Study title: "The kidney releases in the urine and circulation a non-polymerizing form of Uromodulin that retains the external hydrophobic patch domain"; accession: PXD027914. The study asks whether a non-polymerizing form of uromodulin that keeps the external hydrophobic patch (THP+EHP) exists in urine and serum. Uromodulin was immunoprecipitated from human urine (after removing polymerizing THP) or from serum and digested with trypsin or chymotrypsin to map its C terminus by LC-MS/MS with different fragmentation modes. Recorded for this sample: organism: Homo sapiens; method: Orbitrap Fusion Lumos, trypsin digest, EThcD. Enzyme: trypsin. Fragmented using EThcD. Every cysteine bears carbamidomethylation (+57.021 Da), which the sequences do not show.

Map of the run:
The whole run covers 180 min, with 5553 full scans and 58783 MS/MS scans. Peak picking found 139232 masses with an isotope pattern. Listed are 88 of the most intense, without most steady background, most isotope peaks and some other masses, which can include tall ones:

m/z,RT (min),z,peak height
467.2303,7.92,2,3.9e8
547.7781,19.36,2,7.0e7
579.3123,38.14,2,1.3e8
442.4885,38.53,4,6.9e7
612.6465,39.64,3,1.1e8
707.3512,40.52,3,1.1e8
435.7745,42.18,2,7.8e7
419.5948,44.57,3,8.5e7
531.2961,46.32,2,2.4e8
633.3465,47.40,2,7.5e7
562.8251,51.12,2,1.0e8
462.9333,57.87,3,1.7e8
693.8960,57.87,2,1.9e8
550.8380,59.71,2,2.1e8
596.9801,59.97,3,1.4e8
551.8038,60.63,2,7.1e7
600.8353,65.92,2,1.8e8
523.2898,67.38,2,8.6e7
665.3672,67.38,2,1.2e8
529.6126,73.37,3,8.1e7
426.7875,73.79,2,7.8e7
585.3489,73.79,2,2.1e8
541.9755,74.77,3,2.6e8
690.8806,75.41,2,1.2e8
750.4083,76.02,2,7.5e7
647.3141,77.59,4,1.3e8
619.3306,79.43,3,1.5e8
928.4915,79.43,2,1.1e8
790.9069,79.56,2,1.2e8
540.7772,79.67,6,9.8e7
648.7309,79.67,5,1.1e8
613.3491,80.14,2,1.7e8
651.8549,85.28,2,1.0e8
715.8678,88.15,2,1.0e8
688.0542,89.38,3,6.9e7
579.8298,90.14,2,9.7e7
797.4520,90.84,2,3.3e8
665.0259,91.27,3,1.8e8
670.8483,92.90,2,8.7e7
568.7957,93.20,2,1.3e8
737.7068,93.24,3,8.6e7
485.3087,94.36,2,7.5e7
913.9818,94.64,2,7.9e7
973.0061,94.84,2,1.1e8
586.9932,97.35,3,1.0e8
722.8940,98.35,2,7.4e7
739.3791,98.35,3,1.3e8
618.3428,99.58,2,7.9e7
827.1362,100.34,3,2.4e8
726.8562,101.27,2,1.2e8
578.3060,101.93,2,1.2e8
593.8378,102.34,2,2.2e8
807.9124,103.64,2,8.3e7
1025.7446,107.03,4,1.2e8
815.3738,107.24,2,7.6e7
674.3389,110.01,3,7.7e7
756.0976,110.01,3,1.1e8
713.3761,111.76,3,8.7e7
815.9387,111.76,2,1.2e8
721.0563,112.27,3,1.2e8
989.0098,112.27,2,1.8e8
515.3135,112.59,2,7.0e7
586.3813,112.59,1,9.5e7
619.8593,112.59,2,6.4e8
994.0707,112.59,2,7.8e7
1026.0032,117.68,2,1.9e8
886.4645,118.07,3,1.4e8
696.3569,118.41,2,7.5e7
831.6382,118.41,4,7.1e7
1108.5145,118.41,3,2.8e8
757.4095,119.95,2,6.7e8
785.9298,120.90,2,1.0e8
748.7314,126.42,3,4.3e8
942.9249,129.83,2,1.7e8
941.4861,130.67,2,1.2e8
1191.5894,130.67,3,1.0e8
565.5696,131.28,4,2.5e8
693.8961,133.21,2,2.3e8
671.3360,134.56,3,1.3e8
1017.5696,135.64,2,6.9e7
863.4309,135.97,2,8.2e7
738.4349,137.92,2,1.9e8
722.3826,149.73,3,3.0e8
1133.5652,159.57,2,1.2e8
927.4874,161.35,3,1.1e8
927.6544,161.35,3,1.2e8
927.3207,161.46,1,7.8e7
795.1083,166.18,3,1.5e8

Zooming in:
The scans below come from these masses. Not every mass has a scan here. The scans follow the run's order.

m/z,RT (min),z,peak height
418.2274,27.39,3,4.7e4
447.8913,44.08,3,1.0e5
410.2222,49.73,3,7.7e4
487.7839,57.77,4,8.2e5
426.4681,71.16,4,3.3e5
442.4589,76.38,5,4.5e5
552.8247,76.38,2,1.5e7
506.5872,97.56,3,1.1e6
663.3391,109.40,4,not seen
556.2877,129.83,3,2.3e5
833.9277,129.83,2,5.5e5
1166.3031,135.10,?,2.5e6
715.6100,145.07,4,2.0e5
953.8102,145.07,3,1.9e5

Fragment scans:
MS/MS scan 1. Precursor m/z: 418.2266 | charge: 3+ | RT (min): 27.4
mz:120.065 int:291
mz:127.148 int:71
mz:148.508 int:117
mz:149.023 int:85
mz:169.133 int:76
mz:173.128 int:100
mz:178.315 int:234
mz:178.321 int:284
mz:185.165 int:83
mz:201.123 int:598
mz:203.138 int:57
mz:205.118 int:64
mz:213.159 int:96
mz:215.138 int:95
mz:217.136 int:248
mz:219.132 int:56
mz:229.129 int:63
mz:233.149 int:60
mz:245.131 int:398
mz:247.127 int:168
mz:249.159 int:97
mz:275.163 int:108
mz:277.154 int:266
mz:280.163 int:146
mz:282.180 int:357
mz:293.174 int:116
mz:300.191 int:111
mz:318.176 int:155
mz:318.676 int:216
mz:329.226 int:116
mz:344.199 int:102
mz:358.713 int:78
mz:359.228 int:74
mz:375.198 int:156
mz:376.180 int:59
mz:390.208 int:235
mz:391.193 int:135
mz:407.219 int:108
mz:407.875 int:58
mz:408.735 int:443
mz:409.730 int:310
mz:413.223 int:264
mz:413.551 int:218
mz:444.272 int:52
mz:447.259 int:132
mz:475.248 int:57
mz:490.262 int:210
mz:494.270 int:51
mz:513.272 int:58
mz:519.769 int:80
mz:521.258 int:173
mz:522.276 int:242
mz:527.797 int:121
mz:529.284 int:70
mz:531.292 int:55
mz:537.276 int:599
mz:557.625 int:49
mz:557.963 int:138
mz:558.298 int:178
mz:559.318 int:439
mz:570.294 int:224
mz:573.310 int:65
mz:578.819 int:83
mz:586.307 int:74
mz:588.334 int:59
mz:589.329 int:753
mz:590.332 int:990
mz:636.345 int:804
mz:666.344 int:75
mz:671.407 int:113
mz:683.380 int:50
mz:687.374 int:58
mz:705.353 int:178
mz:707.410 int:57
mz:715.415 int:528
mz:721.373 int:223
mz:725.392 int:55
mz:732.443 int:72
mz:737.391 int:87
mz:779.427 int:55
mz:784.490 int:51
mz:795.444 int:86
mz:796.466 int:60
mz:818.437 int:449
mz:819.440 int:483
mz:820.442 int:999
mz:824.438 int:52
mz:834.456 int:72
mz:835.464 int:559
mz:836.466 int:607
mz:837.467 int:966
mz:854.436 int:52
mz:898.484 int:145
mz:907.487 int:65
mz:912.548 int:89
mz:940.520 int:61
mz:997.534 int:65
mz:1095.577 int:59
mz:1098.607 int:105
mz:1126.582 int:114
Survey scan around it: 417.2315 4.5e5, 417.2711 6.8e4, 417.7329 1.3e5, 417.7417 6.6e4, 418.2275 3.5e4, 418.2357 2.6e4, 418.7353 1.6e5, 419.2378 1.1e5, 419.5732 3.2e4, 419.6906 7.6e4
Sequence: ITDQLHEQLR 45%; else ITDQLHEQIR 45%
Fragment assignments, assuming the first:
  215.14 b2
  475.25 c4
  519.77 y8(2+)
  529.28 z4
  570.29 y9(2+)
  588.33 c5
  666.34 z5
  725.39 c6
  779.43 z6
  795.44 y6
  854.44 c7
  907.49 z7
  1095.58 c9
Likely co-fragmented peptide: LMVVSER [z=2] - b2 245.13, b3 344.20, y3 391.19, y4 490.26, y5 589.33

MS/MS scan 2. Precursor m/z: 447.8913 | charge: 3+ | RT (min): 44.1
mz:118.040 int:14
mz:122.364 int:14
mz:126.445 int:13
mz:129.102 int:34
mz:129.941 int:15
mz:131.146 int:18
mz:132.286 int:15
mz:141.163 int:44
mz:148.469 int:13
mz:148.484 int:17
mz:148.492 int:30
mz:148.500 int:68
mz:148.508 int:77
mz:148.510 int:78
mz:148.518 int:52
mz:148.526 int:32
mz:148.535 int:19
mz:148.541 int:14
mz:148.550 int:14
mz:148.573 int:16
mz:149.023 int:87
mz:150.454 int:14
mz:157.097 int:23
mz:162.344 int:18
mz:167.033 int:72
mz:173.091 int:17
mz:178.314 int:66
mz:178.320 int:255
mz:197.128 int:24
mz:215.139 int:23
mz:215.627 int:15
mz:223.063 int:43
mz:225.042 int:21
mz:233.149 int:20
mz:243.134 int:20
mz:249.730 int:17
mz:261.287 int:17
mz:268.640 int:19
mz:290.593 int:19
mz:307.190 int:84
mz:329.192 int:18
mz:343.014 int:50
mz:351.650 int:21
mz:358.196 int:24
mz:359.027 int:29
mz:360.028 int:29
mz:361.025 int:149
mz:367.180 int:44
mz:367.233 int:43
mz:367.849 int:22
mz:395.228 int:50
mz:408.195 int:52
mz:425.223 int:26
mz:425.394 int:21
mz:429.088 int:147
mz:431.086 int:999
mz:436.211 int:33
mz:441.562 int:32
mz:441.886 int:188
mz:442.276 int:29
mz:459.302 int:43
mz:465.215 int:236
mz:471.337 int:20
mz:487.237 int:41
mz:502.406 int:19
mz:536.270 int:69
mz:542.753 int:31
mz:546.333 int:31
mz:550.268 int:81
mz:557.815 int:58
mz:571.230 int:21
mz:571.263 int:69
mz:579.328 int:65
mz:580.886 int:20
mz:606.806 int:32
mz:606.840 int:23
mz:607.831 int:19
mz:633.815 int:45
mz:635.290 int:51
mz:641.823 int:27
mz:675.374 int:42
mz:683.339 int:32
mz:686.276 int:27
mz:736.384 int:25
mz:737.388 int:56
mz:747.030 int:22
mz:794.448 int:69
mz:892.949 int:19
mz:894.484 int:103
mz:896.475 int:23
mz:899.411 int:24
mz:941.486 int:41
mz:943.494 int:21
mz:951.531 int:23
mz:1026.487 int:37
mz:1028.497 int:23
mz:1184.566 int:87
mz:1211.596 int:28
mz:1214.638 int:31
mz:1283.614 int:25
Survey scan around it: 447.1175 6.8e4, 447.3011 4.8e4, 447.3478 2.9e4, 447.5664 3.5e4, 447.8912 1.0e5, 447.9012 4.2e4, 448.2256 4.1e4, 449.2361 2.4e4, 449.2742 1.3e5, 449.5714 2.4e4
Sequence: ELGLNLHM(ox)DGAR 99%
Fragment assignments:
  215.14 a2
  243.13 b2
  351.65 y6(2+)
  367.18 y10(3+)
  395.23 b4-H2O
  408.20 y7(2+)
  441.89 precursor-H2O(3+)
  465.22 y8(2+)
  550.27 y10(2+)
  606.81 y11(2+)
  686.28 z6
  794.45 c7
  941.49 c8
  1026.49 z9
  1184.57 c11

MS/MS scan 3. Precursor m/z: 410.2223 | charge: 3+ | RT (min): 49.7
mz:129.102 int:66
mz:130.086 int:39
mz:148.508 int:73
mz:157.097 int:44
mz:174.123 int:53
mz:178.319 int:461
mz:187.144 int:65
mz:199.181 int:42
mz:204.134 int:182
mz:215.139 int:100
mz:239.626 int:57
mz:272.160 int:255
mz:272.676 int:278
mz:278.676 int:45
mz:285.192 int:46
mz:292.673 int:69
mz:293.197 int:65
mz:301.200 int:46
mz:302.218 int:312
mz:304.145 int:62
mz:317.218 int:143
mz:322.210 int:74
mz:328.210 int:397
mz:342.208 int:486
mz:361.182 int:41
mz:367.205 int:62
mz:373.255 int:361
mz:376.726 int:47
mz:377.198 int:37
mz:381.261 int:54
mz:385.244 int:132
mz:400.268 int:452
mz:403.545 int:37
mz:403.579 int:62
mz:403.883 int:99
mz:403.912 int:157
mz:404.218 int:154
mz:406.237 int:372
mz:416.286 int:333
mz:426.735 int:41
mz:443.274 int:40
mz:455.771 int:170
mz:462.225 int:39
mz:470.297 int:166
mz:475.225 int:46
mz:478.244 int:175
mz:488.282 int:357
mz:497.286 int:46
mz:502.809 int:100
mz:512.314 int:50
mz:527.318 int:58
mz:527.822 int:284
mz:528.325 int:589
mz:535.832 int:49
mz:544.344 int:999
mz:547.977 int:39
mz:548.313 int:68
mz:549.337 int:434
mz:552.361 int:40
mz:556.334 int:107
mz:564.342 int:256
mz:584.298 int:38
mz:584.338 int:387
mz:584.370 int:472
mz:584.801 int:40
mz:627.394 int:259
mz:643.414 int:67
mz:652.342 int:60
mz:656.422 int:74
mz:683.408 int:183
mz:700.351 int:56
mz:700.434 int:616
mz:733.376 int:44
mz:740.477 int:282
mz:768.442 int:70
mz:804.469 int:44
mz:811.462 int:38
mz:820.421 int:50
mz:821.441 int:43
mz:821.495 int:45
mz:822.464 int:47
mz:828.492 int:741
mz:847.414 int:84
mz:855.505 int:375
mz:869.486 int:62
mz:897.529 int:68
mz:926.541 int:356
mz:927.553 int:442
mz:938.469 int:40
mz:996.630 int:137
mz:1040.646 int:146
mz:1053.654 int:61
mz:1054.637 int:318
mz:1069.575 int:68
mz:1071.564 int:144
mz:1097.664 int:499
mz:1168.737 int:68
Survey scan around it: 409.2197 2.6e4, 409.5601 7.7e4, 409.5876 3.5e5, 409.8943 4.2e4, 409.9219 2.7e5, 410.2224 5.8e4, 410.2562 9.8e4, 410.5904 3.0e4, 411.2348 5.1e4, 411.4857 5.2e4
Sequence: KFFGATVTAMR 80%; else something unlisted 20%
Fragment assignments:
  239.63 y4(2+)
  293.20 c2
  361.18 z3
  367.21 b7-H2O(2+)
  377.20 y3
  404.22 precursor-H2O(3+)
  426.74 b8(2+)
  462.23 z4
  478.24 y4
  497.29 c4
  652.34 b6
  733.38 z7
  768.44 c7
  869.49 c8
  938.47 z9+H
  1071.56 c10
Likely co-fragmented peptide: VGKADLVQVIGK [z=3] - b2 157.10, y2 204.13, b3 285.19, y3 317.22, y4 416.29, y5 544.34, b6 584.34, y6 643.41, b7 683.41, b8 811.46

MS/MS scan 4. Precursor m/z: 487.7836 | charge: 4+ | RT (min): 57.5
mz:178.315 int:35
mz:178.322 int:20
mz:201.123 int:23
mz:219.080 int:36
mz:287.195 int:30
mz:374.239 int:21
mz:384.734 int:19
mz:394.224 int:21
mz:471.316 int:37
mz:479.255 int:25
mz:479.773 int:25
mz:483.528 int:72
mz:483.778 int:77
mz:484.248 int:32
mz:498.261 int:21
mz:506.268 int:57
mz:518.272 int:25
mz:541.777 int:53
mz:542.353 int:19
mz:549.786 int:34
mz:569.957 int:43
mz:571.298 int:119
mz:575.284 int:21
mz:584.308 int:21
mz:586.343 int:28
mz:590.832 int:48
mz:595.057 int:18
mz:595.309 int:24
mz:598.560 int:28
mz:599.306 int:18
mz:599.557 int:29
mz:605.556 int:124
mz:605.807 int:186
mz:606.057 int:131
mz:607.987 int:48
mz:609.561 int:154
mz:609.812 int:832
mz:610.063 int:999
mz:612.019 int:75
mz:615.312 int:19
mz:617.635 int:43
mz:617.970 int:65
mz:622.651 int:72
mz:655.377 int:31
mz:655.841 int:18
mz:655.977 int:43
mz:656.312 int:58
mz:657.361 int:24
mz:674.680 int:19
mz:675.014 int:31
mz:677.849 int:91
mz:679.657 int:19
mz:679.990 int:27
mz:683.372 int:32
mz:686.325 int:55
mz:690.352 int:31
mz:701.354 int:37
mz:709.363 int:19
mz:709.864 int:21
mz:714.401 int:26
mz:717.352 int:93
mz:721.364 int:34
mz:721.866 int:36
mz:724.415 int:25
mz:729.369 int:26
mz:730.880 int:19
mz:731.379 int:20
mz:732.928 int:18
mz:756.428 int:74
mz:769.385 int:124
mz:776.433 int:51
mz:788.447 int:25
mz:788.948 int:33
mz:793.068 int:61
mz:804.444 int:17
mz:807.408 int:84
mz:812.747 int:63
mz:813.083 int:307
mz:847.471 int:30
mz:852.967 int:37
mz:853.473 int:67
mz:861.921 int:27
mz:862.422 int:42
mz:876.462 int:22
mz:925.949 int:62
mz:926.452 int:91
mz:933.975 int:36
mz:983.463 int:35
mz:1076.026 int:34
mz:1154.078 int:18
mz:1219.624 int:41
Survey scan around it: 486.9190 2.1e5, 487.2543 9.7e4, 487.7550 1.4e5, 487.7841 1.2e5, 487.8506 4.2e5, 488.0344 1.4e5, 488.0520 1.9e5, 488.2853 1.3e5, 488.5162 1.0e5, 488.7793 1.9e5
Sequence: VKELIANPSDKPAPEVKI 90%
Fragment assignments:
  374.24 c3
  384.73 b7(2+)
  394.22 y11(3+)
  483.53 precursor-NH3(4+)
  483.78 precursor-NH3(4+) isotope
  590.83 y11(2+)
  612.02 c17(3+)
  655.38 c12(2+)
  683.37 y13(2+)
  788.45 z15(2+)
  788.95 z15(2+) isotope
  852.97 z16(2+)
  853.47 c16(2+)

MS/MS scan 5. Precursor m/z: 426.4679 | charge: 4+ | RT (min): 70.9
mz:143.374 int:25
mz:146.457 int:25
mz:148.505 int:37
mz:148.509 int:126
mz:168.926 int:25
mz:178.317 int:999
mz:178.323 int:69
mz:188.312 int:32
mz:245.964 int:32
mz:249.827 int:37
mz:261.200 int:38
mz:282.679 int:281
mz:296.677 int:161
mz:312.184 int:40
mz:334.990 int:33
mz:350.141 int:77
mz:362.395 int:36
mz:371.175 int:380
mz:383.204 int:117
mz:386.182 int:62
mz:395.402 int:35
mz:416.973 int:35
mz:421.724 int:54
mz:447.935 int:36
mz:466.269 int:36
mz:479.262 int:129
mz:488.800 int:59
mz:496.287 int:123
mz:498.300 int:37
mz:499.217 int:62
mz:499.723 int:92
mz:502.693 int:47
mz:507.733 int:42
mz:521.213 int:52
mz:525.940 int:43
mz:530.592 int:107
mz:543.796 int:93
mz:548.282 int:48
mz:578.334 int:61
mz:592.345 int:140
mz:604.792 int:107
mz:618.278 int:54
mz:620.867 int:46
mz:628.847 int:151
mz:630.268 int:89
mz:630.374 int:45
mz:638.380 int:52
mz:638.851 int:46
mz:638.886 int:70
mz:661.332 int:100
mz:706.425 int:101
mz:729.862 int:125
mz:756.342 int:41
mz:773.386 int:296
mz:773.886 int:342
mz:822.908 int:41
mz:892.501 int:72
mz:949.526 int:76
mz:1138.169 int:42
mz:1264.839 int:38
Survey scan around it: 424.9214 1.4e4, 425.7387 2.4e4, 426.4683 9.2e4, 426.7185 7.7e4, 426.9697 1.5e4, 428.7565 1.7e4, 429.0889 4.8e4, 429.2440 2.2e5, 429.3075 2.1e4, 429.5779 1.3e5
Sequence: IDHLLPWGHLGCER 99%
Fragment assignments:
  296.68 b5(2+)
  371.18 y9(3+)
  383.20 c3
  386.18 y6(2+)
  479.26 b4
  496.29 c4
  499.22 y8-NH3(2+)
  499.72 z8(2+)
  507.73 y8(2+)
  521.21 y4
  530.59 y13(3+)
  543.80 c9(2+)
  592.35 b5
  604.79 z10(2+)
  618.28 z5
  628.85 c11(2+)
  661.33 z11(2+)
  706.43 c6
  729.86 z12(2+)
  756.34 z6+H
  773.39 c13(2+)
  773.89 c13(2+) isotope
  892.50 c7
  949.53 c8

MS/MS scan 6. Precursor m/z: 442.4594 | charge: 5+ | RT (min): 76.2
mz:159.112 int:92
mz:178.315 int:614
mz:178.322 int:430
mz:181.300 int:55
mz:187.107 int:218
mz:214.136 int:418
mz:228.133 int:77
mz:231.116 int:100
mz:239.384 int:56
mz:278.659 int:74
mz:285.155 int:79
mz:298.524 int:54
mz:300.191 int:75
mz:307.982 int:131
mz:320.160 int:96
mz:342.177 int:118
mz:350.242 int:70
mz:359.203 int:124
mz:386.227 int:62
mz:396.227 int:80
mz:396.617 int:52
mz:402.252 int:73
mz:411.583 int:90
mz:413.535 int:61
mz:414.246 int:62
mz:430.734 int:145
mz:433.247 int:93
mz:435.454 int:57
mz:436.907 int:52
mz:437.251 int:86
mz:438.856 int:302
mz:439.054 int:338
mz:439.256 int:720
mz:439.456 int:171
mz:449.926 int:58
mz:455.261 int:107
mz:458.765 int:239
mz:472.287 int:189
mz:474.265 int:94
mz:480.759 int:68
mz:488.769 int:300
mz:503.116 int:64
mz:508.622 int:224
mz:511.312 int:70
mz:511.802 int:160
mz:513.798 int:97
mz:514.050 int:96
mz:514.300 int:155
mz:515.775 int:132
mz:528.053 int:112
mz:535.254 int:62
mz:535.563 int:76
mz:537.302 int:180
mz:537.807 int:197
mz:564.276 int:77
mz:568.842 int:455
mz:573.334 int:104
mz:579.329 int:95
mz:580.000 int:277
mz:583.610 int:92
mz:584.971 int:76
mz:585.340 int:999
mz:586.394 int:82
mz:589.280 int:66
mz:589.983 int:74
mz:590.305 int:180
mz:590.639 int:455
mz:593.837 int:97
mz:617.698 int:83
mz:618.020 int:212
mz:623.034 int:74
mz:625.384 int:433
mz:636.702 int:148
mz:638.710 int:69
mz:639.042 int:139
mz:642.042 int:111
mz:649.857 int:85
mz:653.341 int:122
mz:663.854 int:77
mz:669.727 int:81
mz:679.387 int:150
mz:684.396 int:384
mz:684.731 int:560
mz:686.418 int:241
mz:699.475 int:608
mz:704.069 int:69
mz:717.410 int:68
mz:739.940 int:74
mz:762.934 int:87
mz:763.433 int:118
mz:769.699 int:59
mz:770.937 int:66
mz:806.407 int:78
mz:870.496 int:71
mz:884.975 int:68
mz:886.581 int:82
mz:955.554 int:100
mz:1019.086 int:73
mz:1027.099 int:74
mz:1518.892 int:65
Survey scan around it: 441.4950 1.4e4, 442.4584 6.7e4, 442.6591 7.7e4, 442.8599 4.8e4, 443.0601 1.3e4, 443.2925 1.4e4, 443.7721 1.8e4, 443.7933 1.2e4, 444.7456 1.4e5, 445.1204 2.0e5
Sequence: VGQGITIKPQPLDLHSVIHR 99%
Fragment assignments:
  159.11 internal SV-CO
  187.11 internal SV
  285.16 b3
  300.19 internal SVI
  342.18 b4
  359.20 c4
  396.23 y10(3+)
  437.25 b5-H2O
  438.86 precursor-H2O(5+)
  439.05 precursor-NH3(5+)
  439.26 b9-NH3(2+)
  455.26 b5
  472.29 c5
  480.76 z8(2+)
  488.77 y8(2+)
  508.62 z13(3+)
  511.80 b10(2+)
  537.30 z9(2+)
  537.81 z9(2+) isotope
  568.84 c11(2+)
  573.33 c6
  580.00 z15(3+)
  585.34 y15(3+)
  593.84 y10(2+)
  617.70 z16(3+)
  623.03 y16(3+)
  625.38 c12(2+)
  636.70 z17(3+)
  638.71 c18(3+)
  639.04 c18(3+) isotope
  642.04 y17(3+)
  649.86 z11(2+)
  679.39 z18(3+)
  684.40 c19(3+)
  684.73 y18(3+)
  686.42 c7

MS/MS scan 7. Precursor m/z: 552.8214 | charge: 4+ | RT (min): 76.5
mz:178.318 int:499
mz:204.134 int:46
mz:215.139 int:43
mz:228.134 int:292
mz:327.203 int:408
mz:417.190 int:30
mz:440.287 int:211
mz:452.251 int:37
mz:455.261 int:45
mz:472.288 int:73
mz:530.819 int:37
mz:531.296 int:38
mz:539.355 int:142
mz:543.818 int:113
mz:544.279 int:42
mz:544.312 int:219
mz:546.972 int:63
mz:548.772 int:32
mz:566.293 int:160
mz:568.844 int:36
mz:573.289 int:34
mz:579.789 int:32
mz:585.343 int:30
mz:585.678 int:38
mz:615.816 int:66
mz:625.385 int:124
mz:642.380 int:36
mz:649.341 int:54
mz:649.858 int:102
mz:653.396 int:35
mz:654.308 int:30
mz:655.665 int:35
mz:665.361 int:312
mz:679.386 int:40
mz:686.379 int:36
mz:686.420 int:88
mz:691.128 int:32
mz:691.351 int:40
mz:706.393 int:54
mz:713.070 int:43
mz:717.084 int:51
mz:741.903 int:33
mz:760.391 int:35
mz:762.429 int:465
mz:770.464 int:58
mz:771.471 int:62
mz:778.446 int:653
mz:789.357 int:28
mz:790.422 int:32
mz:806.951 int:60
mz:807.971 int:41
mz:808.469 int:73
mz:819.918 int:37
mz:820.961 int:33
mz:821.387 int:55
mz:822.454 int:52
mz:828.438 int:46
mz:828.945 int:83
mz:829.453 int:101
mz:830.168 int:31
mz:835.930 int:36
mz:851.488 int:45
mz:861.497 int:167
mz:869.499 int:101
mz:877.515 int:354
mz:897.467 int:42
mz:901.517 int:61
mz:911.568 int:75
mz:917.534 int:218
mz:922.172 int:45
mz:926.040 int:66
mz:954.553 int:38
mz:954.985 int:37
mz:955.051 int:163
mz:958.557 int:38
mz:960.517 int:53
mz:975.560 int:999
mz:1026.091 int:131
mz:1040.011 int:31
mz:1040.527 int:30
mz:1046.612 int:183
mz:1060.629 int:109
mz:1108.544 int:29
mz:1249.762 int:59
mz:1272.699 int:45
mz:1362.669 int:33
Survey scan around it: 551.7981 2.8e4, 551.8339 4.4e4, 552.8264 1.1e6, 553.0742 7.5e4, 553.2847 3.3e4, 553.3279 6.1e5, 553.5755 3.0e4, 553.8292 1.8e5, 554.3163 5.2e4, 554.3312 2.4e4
The same neutral mass as scan 6, in a different charge state and at about the same time. Shared peaks include that scan's b5, c5, c7, c11(2+), c12(2+), y15(3+), z11(2+) and z18(3+).
Sequence: VGQGITIKPQPLDLHSVIHR 99%
Fragment assignments:
  455.26 b5
  472.29 c5
  568.84 c11(2+)
  585.34 y15(3+)
  585.68 y15(3+) isotope
  625.39 c12(2+)
  649.86 z11(2+)
  679.39 z18(3+)
  686.42 c7
  706.39 y12(2+)
  762.43 z13(2+)
  807.97 c15(2+)
  808.47 c15(2+) isotope
  851.49 c16(2+)
  869.50 z15(2+)
  877.52 y15(2+)
  911.57 c9
  926.04 z16(2+)
  954.55 z17(2+)
  960.52 z8
  1026.09 c19(2+)
  1249.76 c12
Likely co-fragmented peptide: LNVLVNTFGK [z=2] - y2 204.13, b2 228.13, b3 327.20, b4 440.29, y4 452.25, b5 539.36, y5 566.29, b6 653.40, y6 665.36, y7 778.45, b8 901.52

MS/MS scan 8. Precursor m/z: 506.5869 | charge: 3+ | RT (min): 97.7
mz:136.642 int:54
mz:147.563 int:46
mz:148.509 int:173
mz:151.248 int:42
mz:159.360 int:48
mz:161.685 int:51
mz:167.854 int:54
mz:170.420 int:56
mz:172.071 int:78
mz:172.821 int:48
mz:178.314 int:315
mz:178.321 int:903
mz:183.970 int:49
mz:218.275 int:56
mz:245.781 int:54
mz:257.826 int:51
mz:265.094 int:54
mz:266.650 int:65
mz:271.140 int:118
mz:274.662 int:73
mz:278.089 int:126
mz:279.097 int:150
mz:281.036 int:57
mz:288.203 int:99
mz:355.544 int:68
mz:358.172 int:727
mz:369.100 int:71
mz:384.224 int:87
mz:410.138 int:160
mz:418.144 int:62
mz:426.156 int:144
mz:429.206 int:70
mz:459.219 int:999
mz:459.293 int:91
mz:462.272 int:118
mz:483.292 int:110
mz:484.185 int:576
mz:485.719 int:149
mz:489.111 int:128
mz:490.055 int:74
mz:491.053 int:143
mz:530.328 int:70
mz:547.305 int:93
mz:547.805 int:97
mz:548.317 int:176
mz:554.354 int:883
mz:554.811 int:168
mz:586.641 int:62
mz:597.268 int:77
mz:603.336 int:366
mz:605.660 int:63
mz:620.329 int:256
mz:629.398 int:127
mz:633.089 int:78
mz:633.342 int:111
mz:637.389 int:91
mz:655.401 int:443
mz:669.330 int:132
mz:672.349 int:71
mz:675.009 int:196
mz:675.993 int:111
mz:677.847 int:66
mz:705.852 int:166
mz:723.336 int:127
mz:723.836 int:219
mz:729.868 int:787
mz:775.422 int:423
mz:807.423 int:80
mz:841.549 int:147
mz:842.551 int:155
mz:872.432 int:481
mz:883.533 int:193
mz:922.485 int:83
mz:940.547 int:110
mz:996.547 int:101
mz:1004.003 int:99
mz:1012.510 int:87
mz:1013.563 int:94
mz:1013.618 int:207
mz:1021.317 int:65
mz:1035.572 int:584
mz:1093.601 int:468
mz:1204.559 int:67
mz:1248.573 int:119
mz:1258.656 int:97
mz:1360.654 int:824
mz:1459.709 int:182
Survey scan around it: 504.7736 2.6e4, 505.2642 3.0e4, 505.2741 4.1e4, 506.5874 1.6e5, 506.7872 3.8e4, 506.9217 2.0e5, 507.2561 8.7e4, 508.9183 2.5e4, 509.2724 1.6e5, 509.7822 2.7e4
Sequence: YDMGLFKDPYLR 99%
Fragment assignments:
  266.65 z4(2+)
  274.66 y4(2+)
  279.10 b2
  288.20 y2
  410.14 b3
  426.16 c3-H
  484.19 c4
  485.72 b8(2+)
  548.32 y4
  554.81 y9(2+)
  597.27 c5
  620.33 y10(2+)
  669.33 y11-NH3(2+)
  677.85 y11(2+)
  775.42 z6
  872.43 c7
  922.49 z7
  1035.57 z8
  1093.60 z9+H
  1360.65 c11

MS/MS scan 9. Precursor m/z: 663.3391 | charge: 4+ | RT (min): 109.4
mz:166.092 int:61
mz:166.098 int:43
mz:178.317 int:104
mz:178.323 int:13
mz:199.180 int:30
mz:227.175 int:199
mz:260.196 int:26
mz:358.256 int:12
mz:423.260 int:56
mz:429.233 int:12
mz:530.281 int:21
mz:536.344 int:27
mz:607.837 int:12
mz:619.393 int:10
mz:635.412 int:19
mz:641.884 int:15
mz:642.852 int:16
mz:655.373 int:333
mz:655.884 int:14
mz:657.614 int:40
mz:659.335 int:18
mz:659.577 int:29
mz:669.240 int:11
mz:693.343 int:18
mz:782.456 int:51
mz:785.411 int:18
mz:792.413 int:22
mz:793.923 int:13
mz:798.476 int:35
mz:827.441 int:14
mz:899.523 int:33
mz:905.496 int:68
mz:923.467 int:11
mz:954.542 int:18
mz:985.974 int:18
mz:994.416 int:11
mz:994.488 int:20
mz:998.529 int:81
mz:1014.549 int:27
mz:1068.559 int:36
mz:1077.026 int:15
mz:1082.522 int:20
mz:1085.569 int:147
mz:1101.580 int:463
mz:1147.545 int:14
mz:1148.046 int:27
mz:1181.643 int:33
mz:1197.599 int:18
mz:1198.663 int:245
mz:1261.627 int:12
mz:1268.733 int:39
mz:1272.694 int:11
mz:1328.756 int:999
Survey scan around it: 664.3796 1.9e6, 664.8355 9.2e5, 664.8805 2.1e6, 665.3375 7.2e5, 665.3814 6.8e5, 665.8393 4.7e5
Sequence: AIRDGEFFENPTICAAVDKAVAAGK 60%; else something unlisted 40%
Fragment assignments:
  358.26 c3
  785.41 z16(2+)
  923.47 z18(2+)
  1082.52 c9
  1147.55 z22(2+)
  1148.05 z22(2+) isotope

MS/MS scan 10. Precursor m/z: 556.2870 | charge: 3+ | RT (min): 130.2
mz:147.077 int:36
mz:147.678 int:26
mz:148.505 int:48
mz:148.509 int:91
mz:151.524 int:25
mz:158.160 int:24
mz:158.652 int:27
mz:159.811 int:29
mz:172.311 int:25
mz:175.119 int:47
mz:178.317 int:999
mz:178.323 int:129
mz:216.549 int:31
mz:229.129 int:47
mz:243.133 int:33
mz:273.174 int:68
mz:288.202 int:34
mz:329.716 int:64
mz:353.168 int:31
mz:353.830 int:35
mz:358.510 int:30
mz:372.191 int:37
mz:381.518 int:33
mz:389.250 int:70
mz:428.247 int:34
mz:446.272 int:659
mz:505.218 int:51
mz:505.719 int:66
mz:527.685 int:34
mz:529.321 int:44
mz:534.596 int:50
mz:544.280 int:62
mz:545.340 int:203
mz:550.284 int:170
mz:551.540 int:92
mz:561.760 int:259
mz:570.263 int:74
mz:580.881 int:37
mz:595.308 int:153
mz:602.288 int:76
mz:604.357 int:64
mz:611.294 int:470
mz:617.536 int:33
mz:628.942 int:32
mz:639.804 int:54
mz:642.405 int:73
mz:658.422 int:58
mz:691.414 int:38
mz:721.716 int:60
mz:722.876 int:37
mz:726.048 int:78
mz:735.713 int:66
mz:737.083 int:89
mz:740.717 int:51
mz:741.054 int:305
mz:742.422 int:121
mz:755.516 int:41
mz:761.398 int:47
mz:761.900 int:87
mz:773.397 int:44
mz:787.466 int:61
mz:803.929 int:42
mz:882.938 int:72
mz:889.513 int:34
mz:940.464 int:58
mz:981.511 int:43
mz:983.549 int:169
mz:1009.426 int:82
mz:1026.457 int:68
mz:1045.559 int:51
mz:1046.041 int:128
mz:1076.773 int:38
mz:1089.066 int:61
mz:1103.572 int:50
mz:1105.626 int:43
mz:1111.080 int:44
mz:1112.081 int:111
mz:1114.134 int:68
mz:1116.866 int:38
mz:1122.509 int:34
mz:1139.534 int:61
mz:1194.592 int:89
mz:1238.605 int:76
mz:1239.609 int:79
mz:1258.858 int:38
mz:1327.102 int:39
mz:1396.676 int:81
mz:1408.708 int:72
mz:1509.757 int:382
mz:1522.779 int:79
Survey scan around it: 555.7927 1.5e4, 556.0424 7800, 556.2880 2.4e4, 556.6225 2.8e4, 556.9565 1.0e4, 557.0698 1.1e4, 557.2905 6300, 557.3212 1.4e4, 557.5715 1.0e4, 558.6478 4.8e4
Sequence: ELFTSCAAEIVGTLR 99%
Fragment assignments:
  147.08 c1
  175.12 y1
  243.13 b2
  273.17 y5(2+)
  288.20 y2
  329.72 y6(2+)
  372.19 b3-H2O
  389.25 y3
  446.27 y4
  529.32 z5
  545.34 y5
  550.28 precursor-H2O(3+)
  595.31 c5
  642.41 z6
  658.42 y6
  761.40 z14(2+)
  787.47 y7
  1009.43 b9
  1026.46 c9
  1122.51 b10
  1139.53 c10
  1238.61 c11
  1239.61 c11 isotope
  1396.68 c13
  1408.71 z13
  1509.76 c14

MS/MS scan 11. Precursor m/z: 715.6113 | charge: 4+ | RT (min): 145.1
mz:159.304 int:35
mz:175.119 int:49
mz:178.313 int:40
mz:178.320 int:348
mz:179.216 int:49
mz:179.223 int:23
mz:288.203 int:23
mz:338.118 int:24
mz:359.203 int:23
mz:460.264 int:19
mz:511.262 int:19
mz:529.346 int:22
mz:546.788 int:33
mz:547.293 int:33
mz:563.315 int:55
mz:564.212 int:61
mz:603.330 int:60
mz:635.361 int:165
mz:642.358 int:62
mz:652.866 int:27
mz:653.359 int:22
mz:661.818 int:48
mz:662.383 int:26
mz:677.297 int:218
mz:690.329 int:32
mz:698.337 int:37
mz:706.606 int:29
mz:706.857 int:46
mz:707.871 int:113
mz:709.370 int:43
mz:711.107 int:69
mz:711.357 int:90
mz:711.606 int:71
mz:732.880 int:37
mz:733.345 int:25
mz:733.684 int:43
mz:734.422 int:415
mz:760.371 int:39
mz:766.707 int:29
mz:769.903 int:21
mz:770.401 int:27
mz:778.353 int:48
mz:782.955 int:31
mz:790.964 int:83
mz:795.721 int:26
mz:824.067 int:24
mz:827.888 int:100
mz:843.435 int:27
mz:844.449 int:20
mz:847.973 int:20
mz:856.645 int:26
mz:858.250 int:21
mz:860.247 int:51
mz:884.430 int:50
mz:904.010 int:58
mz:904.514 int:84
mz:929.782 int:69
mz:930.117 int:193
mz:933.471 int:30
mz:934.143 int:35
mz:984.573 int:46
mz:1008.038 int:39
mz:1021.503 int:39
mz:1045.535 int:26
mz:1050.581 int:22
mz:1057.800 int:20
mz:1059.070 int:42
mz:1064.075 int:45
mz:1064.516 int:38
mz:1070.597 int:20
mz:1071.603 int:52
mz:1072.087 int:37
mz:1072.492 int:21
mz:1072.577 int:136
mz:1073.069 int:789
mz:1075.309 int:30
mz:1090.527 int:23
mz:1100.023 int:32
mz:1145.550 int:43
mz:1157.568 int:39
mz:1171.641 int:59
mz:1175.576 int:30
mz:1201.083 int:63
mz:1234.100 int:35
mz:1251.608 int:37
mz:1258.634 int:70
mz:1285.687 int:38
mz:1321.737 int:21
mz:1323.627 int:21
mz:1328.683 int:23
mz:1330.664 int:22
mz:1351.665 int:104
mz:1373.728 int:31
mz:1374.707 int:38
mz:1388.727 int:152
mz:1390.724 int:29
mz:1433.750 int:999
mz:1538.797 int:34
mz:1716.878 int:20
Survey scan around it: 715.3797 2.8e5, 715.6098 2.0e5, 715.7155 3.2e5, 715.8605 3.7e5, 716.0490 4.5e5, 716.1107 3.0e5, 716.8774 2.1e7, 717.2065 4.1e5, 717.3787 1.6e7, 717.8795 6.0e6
Sequence: HLQDLGSLDLIVCGFMSHSSVSTTVR 99%
Fragment assignments:
  175.12 y1
  460.26 z4
  511.26 c4
  546.79 b10(2+)
  547.29 z5
  563.32 y5
  603.33 b11(2+)
  652.87 b12(2+)
  661.82 z12(2+)
  662.38 y6
  690.33 z13(2+)
  698.34 y13(2+)
  711.11 precursor-H2O(4+)
  711.36 precursor-NH3(4+)
  711.61 precursor-NH3(4+) isotope
  732.88 b13(2+)
  733.35 b20(3+)
  733.68 b20(3+) isotope
  769.90 c14(2+)
  770.40 c14(2+) isotope
  778.35 y14(2+)
  827.89 y15(2+)
  843.44 c15(2+)
  884.43 y16(2+)
  1064.52 c19(2+)
  1090.53 z20(2+)
  1157.57 c21(2+)
  1201.08 c22(2+)
  1234.10 b23-H2O(2+)
  1251.61 c23(2+)
  1321.74 c12
  1323.63 z12+H
  1351.67 c25(2+)
  1538.80 c14

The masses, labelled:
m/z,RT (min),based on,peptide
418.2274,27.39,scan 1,ITDQLHEQLR (I or L uncertain)
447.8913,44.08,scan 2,ELGLNLHM(ox)DGAR
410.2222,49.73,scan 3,KFFGATVTAMR (uncertain)
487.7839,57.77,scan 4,VKELIANPSDKPAPEVKI
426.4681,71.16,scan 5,IDHLLPWGHLGCER
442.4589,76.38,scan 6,VGQGITIKPQPLDLHSVIHR
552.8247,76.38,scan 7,VGQGITIKPQPLDLHSVIHR
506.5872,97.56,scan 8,YDMGLFKDPYLR
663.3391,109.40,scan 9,AIRDGEFFENPTICAAVDKAVAAGK (uncertain)
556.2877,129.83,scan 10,ELFTSCAAEIVGTLR
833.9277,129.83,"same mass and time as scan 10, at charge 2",ELFTSCAAEIVGTLR
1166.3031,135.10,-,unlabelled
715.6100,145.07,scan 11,HLQDLGSLDLIVCGFMSHSSVSTTVR
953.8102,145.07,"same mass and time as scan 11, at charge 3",HLQDLGSLDLIVCGFMSHSSVSTTVR